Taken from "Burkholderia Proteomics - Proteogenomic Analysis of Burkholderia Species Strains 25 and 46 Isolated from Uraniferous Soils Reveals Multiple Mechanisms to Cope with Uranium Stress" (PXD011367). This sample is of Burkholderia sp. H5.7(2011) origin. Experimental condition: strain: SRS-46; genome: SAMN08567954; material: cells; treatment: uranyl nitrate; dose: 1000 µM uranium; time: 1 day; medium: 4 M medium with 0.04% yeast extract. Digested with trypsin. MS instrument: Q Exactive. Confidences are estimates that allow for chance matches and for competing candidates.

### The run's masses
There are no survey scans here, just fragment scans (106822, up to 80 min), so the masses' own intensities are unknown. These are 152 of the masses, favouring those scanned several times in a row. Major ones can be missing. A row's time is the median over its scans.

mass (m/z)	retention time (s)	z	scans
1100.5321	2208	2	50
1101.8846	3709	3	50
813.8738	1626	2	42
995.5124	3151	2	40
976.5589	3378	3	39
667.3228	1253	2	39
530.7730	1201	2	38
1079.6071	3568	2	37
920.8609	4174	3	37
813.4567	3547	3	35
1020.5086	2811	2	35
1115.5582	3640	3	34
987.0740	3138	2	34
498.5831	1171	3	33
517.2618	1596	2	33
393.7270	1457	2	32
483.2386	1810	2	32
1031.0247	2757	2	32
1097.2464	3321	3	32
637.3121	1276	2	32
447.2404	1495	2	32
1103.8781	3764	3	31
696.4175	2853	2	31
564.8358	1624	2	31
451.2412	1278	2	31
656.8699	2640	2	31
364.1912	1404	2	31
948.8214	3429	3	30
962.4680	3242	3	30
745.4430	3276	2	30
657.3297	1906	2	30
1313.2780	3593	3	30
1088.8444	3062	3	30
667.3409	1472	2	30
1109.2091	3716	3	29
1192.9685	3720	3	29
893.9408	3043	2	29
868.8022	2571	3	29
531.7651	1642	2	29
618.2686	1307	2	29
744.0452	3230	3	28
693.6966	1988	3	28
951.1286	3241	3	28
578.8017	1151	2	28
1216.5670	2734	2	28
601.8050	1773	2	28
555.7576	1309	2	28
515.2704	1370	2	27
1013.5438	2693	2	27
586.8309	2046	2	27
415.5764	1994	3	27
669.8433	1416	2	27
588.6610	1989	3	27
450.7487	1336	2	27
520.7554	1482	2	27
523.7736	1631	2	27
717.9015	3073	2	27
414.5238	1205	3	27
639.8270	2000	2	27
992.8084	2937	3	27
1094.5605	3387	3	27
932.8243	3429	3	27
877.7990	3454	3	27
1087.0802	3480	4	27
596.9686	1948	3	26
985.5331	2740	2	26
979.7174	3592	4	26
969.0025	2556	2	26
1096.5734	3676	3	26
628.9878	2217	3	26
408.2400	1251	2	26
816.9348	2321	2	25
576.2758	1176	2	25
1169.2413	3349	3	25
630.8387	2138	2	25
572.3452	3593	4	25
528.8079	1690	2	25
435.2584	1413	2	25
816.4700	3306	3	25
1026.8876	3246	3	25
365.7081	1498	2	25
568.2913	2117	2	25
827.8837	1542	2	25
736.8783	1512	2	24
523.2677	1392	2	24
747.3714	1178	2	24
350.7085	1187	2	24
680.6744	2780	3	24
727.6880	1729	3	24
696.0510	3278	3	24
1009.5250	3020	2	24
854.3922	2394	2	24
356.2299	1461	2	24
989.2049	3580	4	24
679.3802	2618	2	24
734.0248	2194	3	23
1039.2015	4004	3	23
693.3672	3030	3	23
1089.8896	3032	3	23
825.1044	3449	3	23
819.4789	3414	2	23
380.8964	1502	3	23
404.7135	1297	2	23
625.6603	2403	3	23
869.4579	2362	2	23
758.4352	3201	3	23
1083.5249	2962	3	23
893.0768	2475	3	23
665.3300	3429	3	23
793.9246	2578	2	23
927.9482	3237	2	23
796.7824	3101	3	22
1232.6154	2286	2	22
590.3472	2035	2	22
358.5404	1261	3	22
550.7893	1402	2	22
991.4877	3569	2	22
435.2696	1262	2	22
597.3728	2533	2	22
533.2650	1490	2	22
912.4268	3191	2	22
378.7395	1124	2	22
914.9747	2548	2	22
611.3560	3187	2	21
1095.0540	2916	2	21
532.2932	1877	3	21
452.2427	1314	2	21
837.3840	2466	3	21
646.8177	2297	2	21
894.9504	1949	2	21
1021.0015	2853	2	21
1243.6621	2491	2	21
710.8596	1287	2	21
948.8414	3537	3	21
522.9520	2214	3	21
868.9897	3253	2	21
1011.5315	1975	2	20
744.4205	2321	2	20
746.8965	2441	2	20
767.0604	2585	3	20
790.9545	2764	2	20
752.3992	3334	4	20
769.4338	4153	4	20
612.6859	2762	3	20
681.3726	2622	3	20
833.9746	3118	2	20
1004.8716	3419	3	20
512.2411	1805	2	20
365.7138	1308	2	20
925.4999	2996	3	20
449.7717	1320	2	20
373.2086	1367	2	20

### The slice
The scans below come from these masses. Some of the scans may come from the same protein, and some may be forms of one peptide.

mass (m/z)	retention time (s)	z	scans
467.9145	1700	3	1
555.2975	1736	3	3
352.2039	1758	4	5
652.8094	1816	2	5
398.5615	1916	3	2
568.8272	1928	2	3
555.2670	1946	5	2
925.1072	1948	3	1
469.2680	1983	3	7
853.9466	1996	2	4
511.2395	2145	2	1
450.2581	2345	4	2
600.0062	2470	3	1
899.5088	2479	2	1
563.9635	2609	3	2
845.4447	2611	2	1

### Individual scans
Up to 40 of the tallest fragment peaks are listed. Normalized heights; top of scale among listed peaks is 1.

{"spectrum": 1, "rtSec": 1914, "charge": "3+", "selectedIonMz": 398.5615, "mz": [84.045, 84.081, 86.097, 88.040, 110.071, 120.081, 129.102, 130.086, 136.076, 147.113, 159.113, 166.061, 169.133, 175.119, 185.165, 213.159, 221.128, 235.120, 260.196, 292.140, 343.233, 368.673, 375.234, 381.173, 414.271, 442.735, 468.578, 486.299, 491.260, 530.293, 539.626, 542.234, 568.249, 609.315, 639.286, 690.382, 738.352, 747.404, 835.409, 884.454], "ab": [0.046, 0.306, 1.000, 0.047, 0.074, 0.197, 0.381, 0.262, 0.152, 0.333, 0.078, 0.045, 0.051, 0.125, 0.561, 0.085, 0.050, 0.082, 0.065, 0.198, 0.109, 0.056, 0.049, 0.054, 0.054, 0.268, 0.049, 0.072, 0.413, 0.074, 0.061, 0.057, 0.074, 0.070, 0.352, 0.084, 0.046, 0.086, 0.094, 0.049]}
Peptide: LVPH(+57.02)FEAPVK, probability 50%; LVPHFE(+57.02)APVK, probability 25%; something unlisted, probability 25%
Positional isomers that this scan does not fully resolve.
Annotation (first sequence):
| m/z | ion |
|---|---|
| 84.045 | imm E-H2O |
| 84.081 | imm K-NH3 |
| 86.097 | imm L/I |
| 110.071 | imm H |
| 120.081 | imm F |
| 129.102 | y1-H2O |
| 130.086 | y1-NH3 |
| 147.113 | y1 |
| 185.165 | a2 |
| 213.159 | b2 |
| 292.140 | PH(+57.02) internal |
| 343.233 | y3 |
| 414.271 | y4 |
| 442.735 | y7++ |
| 491.260 | y8++ |
| 542.234 | H(+57.02)FEA internal |
| 568.249 | PH(+57.02)FE internal |
| 639.286 | PH(+57.02)FEA internal |
| 690.382 | y6 |
| 884.454 | y7 |

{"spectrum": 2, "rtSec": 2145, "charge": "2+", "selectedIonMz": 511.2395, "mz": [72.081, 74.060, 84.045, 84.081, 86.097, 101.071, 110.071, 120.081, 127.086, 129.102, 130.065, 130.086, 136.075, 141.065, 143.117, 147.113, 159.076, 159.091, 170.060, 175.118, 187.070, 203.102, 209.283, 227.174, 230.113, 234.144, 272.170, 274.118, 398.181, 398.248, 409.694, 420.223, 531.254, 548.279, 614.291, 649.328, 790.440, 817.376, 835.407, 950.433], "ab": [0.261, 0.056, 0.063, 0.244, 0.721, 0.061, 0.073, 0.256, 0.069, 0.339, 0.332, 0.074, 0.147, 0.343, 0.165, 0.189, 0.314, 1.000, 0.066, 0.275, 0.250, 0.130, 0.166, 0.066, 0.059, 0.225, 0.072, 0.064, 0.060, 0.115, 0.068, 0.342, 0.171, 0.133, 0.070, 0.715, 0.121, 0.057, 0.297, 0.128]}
Peptide: ADWTQWSK, probability 99%
Annotation:
| m/z | ion |
|---|---|
| 74.060 | imm T |
| 84.045 | imm Q-NH3 |
| 84.081 | imm K-NH3 |
| 101.071 | imm Q |
| 129.102 | y1-H2O |
| 130.086 | y1-NH3 |
| 147.113 | y1 |
| 159.076 | a2 |
| 159.091 | imm W |
| 187.070 | b2 |
| 230.113 | TQ internal |
| 234.144 | y2 |
| 274.118 | WS internal |
| 409.694 | y6-NH3++ |
| 420.223 | y3 |
| 531.254 | y4-NH3 |
| 548.279 | y4 |
| 649.328 | y5 |
| 835.407 | y6 |
| 950.433 | y7 |

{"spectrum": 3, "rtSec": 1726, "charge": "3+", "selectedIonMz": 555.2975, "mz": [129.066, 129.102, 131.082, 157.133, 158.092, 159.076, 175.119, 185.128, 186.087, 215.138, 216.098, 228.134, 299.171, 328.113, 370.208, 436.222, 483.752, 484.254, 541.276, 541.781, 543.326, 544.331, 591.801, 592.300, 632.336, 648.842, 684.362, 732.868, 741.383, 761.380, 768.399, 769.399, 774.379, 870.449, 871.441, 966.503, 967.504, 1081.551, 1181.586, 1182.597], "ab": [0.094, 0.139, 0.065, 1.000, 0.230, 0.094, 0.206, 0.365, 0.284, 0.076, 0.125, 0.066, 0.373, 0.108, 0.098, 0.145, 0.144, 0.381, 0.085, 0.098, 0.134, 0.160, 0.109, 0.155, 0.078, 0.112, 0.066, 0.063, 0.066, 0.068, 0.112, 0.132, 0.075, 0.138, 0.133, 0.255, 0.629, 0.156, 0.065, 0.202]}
Peptide: ALNAITNPTTNSYKR, probability 99%
Annotation:
| m/z | ion |
|---|---|
| 157.133 | a2 |
| 158.092 | y1-NH3 |
| 175.119 | y1 |
| 185.128 | b2 |
| 186.087 | NA internal |
| 215.138 | IT internal |
| 216.098 | TN internal |
| 228.134 | LN internal |
| 299.171 | b3 |
| 370.208 | b4 |
| 483.752 | y8++ |
| 768.399 | y6 |
| 966.503 | y8 |
| 1181.586 | y10 |

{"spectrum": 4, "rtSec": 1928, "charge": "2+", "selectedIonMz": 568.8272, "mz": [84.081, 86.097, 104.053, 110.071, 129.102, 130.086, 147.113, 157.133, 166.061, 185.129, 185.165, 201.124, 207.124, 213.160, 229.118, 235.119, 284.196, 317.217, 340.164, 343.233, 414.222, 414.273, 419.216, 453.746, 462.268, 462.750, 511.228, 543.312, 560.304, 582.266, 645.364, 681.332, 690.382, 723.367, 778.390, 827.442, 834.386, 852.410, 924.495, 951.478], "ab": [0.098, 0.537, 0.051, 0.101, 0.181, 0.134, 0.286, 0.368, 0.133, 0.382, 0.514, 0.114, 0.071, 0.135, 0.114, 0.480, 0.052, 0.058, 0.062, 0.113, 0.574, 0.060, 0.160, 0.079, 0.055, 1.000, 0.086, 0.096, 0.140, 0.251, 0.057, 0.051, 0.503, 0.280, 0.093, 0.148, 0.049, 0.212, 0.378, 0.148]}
Peptide: LVPHFEAPVK, probability 99%
Annotation:
| m/z | ion |
|---|---|
| 84.081 | imm K-NH3 |
| 86.097 | imm L/I |
| 110.071 | imm H |
| 129.102 | y1-H2O |
| 130.086 | y1-NH3 |
| 147.113 | y1 |
| 185.165 | a2 |
| 207.124 | PH-CO internal |
| 213.160 | b2 |
| 235.119 | PH internal |
| 343.233 | y3 |
| 414.222 | y7++ |
| 414.273 | y4 |
| 453.746 | y8-H2O++ |
| 462.750 | y8++ |
| 511.228 | PHFE internal |
| 543.312 | y5 |
| 582.266 | PHFEA internal |
| 690.382 | y6 |
| 827.442 | y7 |
| 924.495 | y8 |
Likely interfering peptide: ALVEYGADAVK, charge 2, m/z 568.30; its peaks: b2 185.129, b3 284.196, y3 317.217, y6 560.304, y7 723.367, y8 852.410, y9 951.478

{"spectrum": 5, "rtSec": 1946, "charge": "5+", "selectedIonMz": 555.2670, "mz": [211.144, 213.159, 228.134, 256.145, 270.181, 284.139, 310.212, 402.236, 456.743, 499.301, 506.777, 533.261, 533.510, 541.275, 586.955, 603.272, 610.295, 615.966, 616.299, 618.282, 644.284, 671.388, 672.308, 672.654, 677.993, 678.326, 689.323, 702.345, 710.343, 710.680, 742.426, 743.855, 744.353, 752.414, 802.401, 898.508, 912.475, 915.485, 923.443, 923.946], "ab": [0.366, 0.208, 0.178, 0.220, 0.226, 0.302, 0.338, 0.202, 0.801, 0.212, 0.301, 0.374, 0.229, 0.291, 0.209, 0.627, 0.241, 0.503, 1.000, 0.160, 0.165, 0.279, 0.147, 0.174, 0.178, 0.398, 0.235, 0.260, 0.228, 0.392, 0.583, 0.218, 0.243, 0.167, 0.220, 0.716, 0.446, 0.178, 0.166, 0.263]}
Peptide: INSEEAPWSSGKEFEGGNTGHRPGTK, probability 90%
Annotation:
| m/z | ion |
|---|---|
| 228.134 | b2 |
| 402.236 | y4 |
| 541.275 | y11++ |
| 586.955 | y17+++ |
| 615.966 | y18+++ |
| 616.299 | y18+++ 13C |
| 644.284 | b6 |
| 677.993 | y19+++ |
| 678.326 | y19+++ 13C |
| 710.343 | y20+++ |
| 710.680 | y20+++ 13C |
| 743.855 | y14++ |
| 744.353 | y14++ 13C |
| 752.414 | y7 |
| 923.443 | y18++ |
| 923.946 | y18++ 13C |
Likely interfering peptide: VLGVATAGVAPR, charge 2, m/z 555.84; its peaks: b2 213.159, b3 270.181, y5 499.301, y7 671.388, y10 898.508

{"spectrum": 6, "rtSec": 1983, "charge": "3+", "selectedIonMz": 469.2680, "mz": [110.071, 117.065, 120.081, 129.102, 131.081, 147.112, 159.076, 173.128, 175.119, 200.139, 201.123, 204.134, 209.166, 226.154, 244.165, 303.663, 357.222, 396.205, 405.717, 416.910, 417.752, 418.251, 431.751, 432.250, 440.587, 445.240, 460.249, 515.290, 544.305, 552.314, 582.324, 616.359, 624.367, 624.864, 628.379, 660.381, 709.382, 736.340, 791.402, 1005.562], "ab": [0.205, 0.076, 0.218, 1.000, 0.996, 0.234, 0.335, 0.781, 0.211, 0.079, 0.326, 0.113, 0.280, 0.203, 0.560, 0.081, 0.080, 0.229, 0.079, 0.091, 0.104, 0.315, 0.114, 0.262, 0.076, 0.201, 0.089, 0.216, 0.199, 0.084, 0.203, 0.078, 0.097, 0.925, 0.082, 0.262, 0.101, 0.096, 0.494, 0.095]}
Peptide: SASIRIPHVSNPK, probability 99%
Annotation:
| m/z | ion |
|---|---|
| 110.071 | imm H |
| 129.102 | y1-H2O |
| 131.081 | a2 |
| 147.112 | y1 |
| 159.076 | b2 |
| 226.154 | y2-H2O |
| 244.165 | y2 |
| 357.222 | SIR internal |
| 431.751 | b8++ |
| 445.240 | y4 |
| 515.290 | b5 |
| 544.305 | y5 |
| 624.367 | y11++ |
| 628.379 | b6 |

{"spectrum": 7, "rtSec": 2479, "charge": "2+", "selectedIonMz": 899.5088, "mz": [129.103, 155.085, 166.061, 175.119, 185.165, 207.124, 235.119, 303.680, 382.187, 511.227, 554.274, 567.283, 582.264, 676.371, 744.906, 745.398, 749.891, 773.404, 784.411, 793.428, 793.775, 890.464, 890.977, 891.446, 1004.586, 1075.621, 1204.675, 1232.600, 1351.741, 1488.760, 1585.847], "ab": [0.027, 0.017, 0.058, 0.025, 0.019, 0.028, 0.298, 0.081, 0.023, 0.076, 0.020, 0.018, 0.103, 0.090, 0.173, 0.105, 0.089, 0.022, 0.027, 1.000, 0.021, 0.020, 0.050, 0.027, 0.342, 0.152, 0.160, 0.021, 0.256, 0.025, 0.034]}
Relative to scan 4, the neutral mass is about 661.36 Da heavier. Shifted by that mass, divided by the ion's charge: that scan's y3 to 1004.586 (y9 here), y4 to 1075.621 (y10 here), y5 to 1204.675 (y11 here), y6 to 1351.741 (y12 here), y7++ to 744.906 (y13++ here).
Peptide: LVPHFEAPVKLAYSAR, probability 99%
Annotation:
| m/z | ion |
|---|---|
| 175.119 | y1 |
| 185.165 | a2 |
| 207.124 | PH-CO internal |
| 235.119 | PH internal |
| 382.187 | PHF internal |
| 511.227 | PHFE internal |
| 567.283 | y5 |
| 582.264 | PHFEA internal |
| 676.371 | y12++ |
| 744.906 | y13++ |
| 784.411 | y14-H2O++ |
| 793.428 | y14++ |
| 890.977 | precursor-NH3++ |
| 1004.586 | y9 |
| 1075.621 | y10 |
| 1204.675 | y11 |
| 1351.741 | y12 |
| 1585.847 | y14 |

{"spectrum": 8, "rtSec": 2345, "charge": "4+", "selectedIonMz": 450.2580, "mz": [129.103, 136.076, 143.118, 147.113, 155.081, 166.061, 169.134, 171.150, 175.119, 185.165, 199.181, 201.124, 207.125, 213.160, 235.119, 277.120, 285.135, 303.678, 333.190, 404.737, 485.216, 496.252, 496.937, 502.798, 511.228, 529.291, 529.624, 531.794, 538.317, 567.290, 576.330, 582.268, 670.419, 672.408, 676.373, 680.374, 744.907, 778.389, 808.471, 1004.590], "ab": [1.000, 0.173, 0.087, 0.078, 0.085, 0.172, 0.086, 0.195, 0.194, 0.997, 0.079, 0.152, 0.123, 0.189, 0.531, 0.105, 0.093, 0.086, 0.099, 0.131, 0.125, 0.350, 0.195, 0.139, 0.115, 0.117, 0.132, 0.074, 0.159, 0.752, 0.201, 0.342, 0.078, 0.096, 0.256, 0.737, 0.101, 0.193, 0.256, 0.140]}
The same neutral mass as scan 7, in a different charge state, but 2 min earlier. Shared peaks include scan 7's y1, y5, y9, y12++ and y13++.
Peptide: LVPHFEAPVKLAYSAR, probability 99%
Annotation:
| m/z | ion |
|---|---|
| 136.076 | imm Y |
| 175.119 | y1 |
| 185.165 | a2 |
| 207.125 | PH-CO internal |
| 213.160 | b2 |
| 235.119 | PH internal |
| 277.120 | FE internal |
| 285.135 | HF internal |
| 333.190 | y3 |
| 404.737 | y7++ |
| 485.216 | HFEA internal |
| 496.252 | y4 |
| 496.937 | y13+++ |
| 502.798 | y9++ |
| 511.228 | PHFE internal |
| 529.291 | y14+++ |
| 529.624 | y14+++ 13C |
| 538.317 | y10++ |
| 567.290 | y5 |
| 576.330 | b5-H2O |
| 582.268 | PHFEA internal |
| 672.408 | PVKLAY internal |
| 676.373 | y12++ |
| 680.374 | y6 |
| 744.907 | y13++ |
| 808.471 | y7 |
| 1004.590 | y9 |

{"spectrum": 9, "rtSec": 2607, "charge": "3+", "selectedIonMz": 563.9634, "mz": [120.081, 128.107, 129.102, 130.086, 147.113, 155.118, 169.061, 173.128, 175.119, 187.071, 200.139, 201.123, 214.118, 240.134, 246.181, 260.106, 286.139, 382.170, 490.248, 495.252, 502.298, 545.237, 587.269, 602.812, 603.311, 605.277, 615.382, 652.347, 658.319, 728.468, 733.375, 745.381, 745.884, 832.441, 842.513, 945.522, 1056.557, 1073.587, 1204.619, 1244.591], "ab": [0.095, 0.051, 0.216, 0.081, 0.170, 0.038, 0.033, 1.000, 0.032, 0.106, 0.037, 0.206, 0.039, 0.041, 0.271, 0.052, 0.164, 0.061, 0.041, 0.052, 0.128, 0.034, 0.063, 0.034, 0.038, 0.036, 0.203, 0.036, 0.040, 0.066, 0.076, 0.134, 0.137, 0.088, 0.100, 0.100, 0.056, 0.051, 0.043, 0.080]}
Peptide: TVADVMQLVKDEDVK, probability 99%
Annotation:
| m/z | ion |
|---|---|
| 129.102 | y1-H2O |
| 130.086 | y1-NH3 |
| 147.113 | y1 |
| 173.128 | a2 |
| 187.071 | AD internal |
| 201.123 | b2 |
| 246.181 | y2 |
| 260.106 | MQ internal |
| 286.139 | VAD internal |
| 490.248 | y4 |
| 587.269 | y5-H2O |
| 602.812 | y10++ |
| 603.311 | y10++ 13C |
| 605.277 | y5 |
| 652.347 | y11++ |
| 733.375 | y6 |
| 745.381 | y13++ |
| 745.884 | y13++ 13C |
| 832.441 | y7 |
| 945.522 | y8 |
| 1056.557 | y9-NH3 |
| 1073.587 | y9 |
| 1204.619 | y10 |

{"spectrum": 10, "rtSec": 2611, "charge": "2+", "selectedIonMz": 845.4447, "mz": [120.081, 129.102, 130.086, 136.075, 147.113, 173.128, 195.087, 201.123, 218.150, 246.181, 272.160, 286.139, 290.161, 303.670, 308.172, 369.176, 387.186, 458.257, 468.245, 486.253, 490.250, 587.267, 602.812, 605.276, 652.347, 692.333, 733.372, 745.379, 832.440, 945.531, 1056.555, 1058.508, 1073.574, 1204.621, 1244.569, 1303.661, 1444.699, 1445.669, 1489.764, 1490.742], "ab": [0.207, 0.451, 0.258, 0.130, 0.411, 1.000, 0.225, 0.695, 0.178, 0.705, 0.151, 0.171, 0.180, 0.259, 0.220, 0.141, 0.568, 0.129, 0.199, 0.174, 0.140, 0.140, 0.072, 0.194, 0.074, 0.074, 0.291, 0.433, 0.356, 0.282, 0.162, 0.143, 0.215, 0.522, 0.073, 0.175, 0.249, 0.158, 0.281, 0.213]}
Same neutral mass as scan 9, in a different charge state and at about the same time. Recurring here: that scan's y6, y7, y8, y9, y10, y10++, y11++ and y13++.
Peptide: TVADVMQLVKDEDVK, probability 99%
Annotation:
| m/z | ion |
|---|---|
| 129.102 | y1-H2O |
| 130.086 | y1-NH3 |
| 147.113 | y1 |
| 173.128 | a2 |
| 201.123 | b2 |
| 246.181 | y2 |
| 272.160 | b3 |
| 286.139 | VAD internal |
| 369.176 | b4-H2O |
| 387.186 | b4 |
| 458.257 | a5 |
| 468.245 | b5-H2O |
| 486.253 | b5 |
| 490.250 | y4 |
| 587.267 | y5-H2O |
| 602.812 | y10++ |
| 605.276 | y5 |
| 652.347 | y11++ |
| 733.372 | y6 |
| 745.379 | y13++ |
| 832.440 | y7 |
| 945.531 | y8 |
| 1056.555 | y9-NH3 |
| 1073.574 | y9 |
| 1204.621 | y10 |
| 1444.699 | b13 |
| 1489.764 | y13 |

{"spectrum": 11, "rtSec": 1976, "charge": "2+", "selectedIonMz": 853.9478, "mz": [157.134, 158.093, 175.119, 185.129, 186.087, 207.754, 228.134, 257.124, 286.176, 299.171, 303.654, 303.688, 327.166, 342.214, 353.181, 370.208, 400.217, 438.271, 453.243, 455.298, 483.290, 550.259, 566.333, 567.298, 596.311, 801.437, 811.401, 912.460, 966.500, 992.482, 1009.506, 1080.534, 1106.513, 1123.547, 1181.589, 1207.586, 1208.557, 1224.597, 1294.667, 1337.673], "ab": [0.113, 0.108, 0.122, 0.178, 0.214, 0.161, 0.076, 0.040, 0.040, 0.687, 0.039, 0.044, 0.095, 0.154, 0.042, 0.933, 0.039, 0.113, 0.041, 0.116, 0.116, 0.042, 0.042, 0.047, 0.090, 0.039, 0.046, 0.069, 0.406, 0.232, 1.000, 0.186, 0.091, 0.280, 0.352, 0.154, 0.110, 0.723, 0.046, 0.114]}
Compared with scan 3, this peptide measures about 43.01 Da heavier. Recurring here: that scan's b2, b3, b4 and y1. Shifted by that mass: that scan's y6 to 811.401, y8 to 1009.506, y10 to 1224.597.
Peptide: ALNAITNPTTNSYK(+43.01)R, probability 90%
Annotation:
| m/z | ion |
|---|---|
| 157.134 | a2 |
| 158.093 | y1-NH3 |
| 175.119 | y1 |
| 185.129 | b2 |
| 186.087 | NA internal |
| 228.134 | LN internal |
| 286.176 | AIT internal |
| 299.171 | b3 |
| 342.214 | a4 |
| 353.181 | b4-NH3 |
| 370.208 | b4 |
| 400.217 | NAIT internal |
| 455.298 | a5 |
| 483.290 | b5 |
| 566.333 | b6-H2O |
| 596.311 | y4 |
| 811.401 | y6 |
| 912.460 | y7 |
| 992.482 | y8-NH3 |
| 1009.506 | y8 |
| 1106.513 | y9-NH3 |
| 1123.547 | y9 |
| 1181.589 | b12-NH3 |
| 1207.586 | y10-NH3 |
| 1224.597 | y10 |
| 1337.673 | y11 |

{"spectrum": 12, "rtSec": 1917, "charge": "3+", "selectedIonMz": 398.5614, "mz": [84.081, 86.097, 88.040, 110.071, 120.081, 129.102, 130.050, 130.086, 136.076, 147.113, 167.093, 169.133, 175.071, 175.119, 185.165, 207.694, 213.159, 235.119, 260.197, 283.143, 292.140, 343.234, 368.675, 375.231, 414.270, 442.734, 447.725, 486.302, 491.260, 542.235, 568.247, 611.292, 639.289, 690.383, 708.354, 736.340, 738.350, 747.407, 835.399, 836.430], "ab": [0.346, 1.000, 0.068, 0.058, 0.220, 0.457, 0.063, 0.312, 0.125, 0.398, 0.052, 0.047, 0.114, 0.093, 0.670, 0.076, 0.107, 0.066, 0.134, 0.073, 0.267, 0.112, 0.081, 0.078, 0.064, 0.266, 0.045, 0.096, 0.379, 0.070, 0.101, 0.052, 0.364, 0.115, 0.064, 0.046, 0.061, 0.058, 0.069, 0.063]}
Compared with scan 4, this peptide measures about 57.02 Da heavier. Recurring here: that scan's b2, y1, y3, y4 and y6. Shifted by that mass, divided by the ion's charge: that scan's y7++ to 442.734, y8++ to 491.260.
Peptide: LVPH(+57.02)FEAPVK, probability 55%; LVPHFE(+57.02)APVK, probability 20%; something unlisted, probability 25%
Positional isomers that this scan does not fully resolve.
Annotation (first sequence):
| m/z | ion |
|---|---|
| 84.081 | imm K-NH3 |
| 86.097 | imm L/I |
| 110.071 | imm H |
| 120.081 | imm F |
| 129.102 | y1-H2O |
| 130.086 | y1-NH3 |
| 147.113 | y1 |
| 185.165 | a2 |
| 213.159 | b2 |
| 292.140 | PH(+57.02) internal |
| 343.234 | y3 |
| 414.270 | y4 |
| 442.734 | y7++ |
| 491.260 | y8++ |
| 542.235 | H(+57.02)FEA internal |
| 568.247 | PH(+57.02)FE internal |
| 639.289 | PH(+57.02)FEA internal |
| 690.383 | y6 |
| 736.340 | PH(+57.02)FEAP internal |

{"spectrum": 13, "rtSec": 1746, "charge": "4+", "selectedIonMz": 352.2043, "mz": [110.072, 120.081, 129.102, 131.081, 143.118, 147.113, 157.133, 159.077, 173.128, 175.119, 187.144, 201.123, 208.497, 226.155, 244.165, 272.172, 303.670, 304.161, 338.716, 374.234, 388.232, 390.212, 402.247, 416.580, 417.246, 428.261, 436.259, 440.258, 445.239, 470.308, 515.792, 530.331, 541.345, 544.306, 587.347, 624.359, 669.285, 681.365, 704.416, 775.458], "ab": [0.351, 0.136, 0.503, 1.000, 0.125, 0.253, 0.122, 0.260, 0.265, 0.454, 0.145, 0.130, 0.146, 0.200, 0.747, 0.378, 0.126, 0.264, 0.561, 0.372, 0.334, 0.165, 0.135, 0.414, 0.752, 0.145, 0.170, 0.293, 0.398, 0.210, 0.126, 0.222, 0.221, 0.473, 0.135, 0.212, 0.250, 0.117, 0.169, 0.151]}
Same neutral mass as scan 6, in a different charge state, but 4 min earlier. The peaks in common include that scan's b2, y1, y2, y4, y5 and y11++.
Peptide: SASIRIPHVSNPK, probability 99%
Annotation:
| m/z | ion |
|---|---|
| 110.072 | imm H |
| 129.102 | y1-H2O |
| 131.081 | a2 |
| 147.113 | y1 |
| 159.077 | b2 |
| 226.155 | y2-H2O |
| 244.165 | y2 |
| 416.580 | y11+++ |
| 428.261 | ASIR internal |
| 440.258 | y12+++ |
| 445.239 | y4 |
| 470.308 | SIRI internal |
| 515.792 | b10-H2O++ |
| 544.306 | y5 |
| 624.359 | y11++ |
| 681.365 | y6 |

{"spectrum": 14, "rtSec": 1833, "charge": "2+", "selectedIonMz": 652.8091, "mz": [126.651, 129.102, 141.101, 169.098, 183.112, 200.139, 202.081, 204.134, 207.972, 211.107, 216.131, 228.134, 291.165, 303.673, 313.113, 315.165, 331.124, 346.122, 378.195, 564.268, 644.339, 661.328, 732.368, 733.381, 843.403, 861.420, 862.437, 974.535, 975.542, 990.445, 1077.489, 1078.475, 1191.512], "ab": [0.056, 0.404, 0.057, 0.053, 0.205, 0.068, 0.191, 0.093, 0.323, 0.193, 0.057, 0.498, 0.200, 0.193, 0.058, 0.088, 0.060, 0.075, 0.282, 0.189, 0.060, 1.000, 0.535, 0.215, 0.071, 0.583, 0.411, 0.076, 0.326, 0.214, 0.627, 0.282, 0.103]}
Peptide: INSEEAPWSSGK, probability 99%
Annotation:
| m/z | ion |
|---|---|
| 129.102 | y1-H2O |
| 141.101 | AP-CO internal |
| 169.098 | AP internal |
| 200.139 | a2 |
| 202.081 | NS internal |
| 204.134 | y2 |
| 211.107 | b2-NH3 |
| 228.134 | b2 |
| 291.165 | y3 |
| 313.113 | NSE-H2O internal |
| 315.165 | b3 |
| 331.124 | NSE internal |
| 346.122 | SEE internal |
| 378.195 | y4 |
| 564.268 | y5 |
| 661.328 | y6 |
| 732.368 | y7 |
| 843.403 | y8-H2O |
| 861.420 | y8 |
| 990.445 | y9 |
| 1077.489 | y10 |
| 1191.512 | y11 |

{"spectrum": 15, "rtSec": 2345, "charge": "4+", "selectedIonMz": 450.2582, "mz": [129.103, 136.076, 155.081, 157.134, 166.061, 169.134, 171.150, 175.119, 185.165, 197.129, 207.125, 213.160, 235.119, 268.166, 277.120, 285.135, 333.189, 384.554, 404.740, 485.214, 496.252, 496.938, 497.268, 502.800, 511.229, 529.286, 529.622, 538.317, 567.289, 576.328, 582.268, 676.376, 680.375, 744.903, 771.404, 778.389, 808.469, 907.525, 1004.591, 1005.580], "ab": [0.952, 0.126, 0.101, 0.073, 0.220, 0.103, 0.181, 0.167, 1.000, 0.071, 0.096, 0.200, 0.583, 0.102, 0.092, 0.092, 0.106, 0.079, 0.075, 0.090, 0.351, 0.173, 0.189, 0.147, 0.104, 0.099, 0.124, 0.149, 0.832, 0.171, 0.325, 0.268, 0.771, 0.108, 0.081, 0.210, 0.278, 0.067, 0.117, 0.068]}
Same neutral mass as scan 7, in a different charge state, but 2 min earlier. The peaks in common include scan 7's y1, y5, y9, y12++ and y13++.
Peptide: LVPHFEAPVKLAYSAR, probability 99%
Annotation:
| m/z | ion |
|---|---|
| 136.076 | imm Y |
| 169.134 | VP-CO internal |
| 175.119 | y1 |
| 185.165 | a2 |
| 197.129 | VP internal |
| 207.125 | PH-CO internal |
| 213.160 | b2 |
| 235.119 | PH internal |
| 268.166 | APV internal |
| 277.120 | FE internal |
| 285.135 | HF internal |
| 333.189 | y3 |
| 404.740 | y7++ |
| 485.214 | HFEA internal |
| 496.252 | y4 |
| 496.938 | y13+++ |
| 502.800 | y9++ |
| 511.229 | PHFE internal |
| 529.286 | y14+++ |
| 529.622 | y14+++ 13C |
| 538.317 | y10++ |
| 567.289 | y5 |
| 576.328 | b5-H2O |
| 582.268 | PHFEA internal |
| 676.376 | y12++ |
| 680.375 | y6 |
| 744.903 | y13++ |
| 808.469 | y7 |
| 1004.591 | y9 |

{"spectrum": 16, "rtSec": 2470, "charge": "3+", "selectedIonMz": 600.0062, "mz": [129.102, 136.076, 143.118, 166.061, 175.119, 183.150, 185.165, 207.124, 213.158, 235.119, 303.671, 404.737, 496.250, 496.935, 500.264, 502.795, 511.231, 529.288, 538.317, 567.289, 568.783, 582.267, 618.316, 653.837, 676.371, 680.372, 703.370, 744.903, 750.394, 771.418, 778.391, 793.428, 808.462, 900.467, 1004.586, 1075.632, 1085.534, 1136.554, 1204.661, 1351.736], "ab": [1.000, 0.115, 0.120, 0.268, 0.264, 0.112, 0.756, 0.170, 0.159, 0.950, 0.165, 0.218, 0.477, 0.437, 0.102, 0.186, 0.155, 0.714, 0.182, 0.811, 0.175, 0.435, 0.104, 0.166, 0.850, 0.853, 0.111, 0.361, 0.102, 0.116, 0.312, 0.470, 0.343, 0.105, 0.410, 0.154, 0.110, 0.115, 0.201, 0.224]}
Same neutral mass as scan 8, in a different charge state, but 2 min later. Recurring here: scan 8's y7++, y9, y9++, y10++, y12++, y13++, y13+++ and y14+++.
Peptide: LVPHFEAPVKLAYSAR, probability 99%
Annotation:
| m/z | ion |
|---|---|
| 136.076 | imm Y |
| 175.119 | y1 |
| 185.165 | a2 |
| 207.124 | PH-CO internal |
| 213.158 | b2 |
| 235.119 | PH internal |
| 404.737 | y7++ |
| 496.250 | y4 |
| 496.935 | y13+++ |
| 502.795 | y9++ |
| 511.231 | PHFE internal |
| 529.288 | y14+++ |
| 538.317 | y10++ |
| 567.289 | y5 |
| 582.267 | PHFEA internal |
| 676.371 | y12++ |
| 680.372 | y6 |
| 744.903 | y13++ |
| 793.428 | y14++ |
| 808.462 | y7 |
| 1004.586 | y9 |
| 1075.632 | y10 |
| 1204.661 | y11 |
| 1351.736 | y12 |

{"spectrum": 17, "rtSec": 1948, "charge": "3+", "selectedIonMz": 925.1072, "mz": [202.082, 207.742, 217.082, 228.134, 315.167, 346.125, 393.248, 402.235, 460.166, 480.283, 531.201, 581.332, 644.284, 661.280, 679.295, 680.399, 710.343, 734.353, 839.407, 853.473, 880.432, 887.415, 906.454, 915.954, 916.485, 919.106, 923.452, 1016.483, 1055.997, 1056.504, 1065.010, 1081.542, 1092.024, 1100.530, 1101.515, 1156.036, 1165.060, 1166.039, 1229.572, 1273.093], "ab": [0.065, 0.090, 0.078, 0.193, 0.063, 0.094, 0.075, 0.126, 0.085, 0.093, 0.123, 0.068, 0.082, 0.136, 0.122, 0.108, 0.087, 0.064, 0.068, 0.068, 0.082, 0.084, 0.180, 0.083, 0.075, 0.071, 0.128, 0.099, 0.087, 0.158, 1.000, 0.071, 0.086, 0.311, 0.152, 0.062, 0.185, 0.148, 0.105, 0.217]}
Peptide: INSEEAPWSSGKEFEGGNTGHRPGTK as its M+1 isotope, probability 90%
Annotation:
| m/z | ion |
|---|---|
| 202.082 | NS internal |
| 217.082 | SE internal |
| 228.134 | b2 |
| 315.167 | b3 |
| 346.125 | SEE internal |
| 402.235 | y4 |
| 460.166 | NSEE internal |
| 644.284 | b6 |
| 853.473 | y8 |
| 919.106 | precursor-NH3+++ |
| 923.452 | y18++ |
| 1016.483 | y19++ |
| 1055.997 | y20-H2O++ |
| 1056.504 | y20-NH3++ |
| 1065.010 | y20++ |
| 1081.542 | y11 |
| 1092.024 | y21-NH3++ |
| 1100.530 | y21++ |
| 1156.036 | y22-H2O++ |
| 1165.060 | y22++ |
| 1229.572 | y23++ |
| 1273.093 | y24++ |

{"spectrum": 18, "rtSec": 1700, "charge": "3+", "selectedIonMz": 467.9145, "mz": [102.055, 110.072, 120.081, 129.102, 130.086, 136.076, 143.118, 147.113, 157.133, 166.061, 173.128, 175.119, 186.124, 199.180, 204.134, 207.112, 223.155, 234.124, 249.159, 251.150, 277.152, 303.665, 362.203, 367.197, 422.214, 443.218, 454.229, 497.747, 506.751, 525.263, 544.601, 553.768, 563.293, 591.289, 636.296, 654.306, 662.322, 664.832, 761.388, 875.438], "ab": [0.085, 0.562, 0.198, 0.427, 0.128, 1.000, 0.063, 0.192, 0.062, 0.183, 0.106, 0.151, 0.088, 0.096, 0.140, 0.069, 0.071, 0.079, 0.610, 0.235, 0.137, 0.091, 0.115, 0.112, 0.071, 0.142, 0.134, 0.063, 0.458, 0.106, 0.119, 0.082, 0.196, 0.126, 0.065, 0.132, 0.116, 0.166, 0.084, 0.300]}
Peptide: YIIHNVAHSYGK, probability 99%
Annotation:
| m/z | ion |
|---|---|
| 110.072 | imm H |
| 129.102 | y1-H2O |
| 130.086 | y1-NH3 |
| 136.076 | imm Y |
| 147.113 | y1 |
| 186.124 | y2-H2O |
| 204.134 | y2 |
| 223.155 | IH-CO internal |
| 249.159 | a2 |
| 251.150 | IH internal |
| 277.152 | b2 |
| 367.197 | y3 |
| 422.214 | HNVA internal |
| 454.229 | y4 |
| 497.747 | y9-H2O++ |
| 506.751 | y9++ |
| 563.293 | y10++ |
| 591.289 | y5 |
| 662.322 | y6 |
| 761.388 | y7 |
| 875.438 | y8 |

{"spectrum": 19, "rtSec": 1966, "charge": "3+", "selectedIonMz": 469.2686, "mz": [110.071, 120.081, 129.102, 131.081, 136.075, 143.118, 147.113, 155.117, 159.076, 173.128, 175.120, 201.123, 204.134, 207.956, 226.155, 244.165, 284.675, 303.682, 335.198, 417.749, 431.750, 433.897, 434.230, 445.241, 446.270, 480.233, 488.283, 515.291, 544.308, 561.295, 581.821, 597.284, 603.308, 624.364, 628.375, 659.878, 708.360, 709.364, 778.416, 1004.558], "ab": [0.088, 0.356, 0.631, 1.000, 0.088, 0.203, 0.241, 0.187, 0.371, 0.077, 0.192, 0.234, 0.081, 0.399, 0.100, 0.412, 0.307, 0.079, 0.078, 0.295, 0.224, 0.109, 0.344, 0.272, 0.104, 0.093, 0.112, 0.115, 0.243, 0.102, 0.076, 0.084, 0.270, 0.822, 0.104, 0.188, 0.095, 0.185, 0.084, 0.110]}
Same precursor as scan 6 and at about the same time. The peaks in common include that scan's b5, b6, b8++, y1, y2, y4, y5 and y11++.
Peptide: SASIRIPHVSNPK, probability 99%
Annotation:
| m/z | ion |
|---|---|
| 110.071 | imm H |
| 129.102 | y1-H2O |
| 131.081 | a2 |
| 147.113 | y1 |
| 159.076 | b2 |
| 173.128 | SI-CO internal |
| 201.123 | SI internal |
| 226.155 | y2-H2O |
| 244.165 | y2 |
| 431.750 | b8++ |
| 445.241 | y4 |
| 515.291 | b5 |
| 544.308 | y5 |
| 581.821 | b11++ |
| 624.364 | y11++ |
| 628.375 | b6 |
| 659.878 | y12++ |
| 778.416 | y7 |

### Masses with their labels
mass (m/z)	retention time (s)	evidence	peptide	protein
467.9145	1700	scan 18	YIIHNVAHSYGK	glnA
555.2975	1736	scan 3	ALNAITNPTTNSYKR	glnA
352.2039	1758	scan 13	SASIRIPHVSNPK	glnA
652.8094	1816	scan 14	INSEEAPWSSGK	glnA
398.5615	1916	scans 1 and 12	LVPH(+57.02)FEAPVK (uncertain)	glnA, if the peptide is right
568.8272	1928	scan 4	LVPHFEAPVK	glnA
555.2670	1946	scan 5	INSEEAPWSSGKEFEGGNTGHRPGTK	glnA
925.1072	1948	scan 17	INSEEAPWSSGKEFEGGNTGHRPGTK as its M+1 isotope	glnA
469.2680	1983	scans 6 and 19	SASIRIPHVSNPK	glnA
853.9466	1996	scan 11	ALNAITNPTTNSYK(+43.01)R	glnA
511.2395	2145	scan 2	ADWTQWSK	glnA
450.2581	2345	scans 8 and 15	LVPHFEAPVKLAYSAR	glnA
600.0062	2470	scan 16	LVPHFEAPVKLAYSAR	glnA
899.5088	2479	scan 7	LVPHFEAPVKLAYSAR	glnA
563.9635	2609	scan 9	TVADVMQLVKDEDVK	glnA
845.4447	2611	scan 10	TVADVMQLVKDEDVK	glnA

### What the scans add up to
- Scans 2, 3, 4, 5, 6, 7, 8, 9, 10, 11, 13, 14, 15, 16, 17, 18 and 19: 9 peptides of Glutamine synthetase (glnA, A0A2S8IMW0, Burkholderia cepacia). These scans cover residues 4-18, 154-179, 235-254, 310-340 and 343-355 of its 471 residues. Scans 1 and 12 may belong here too.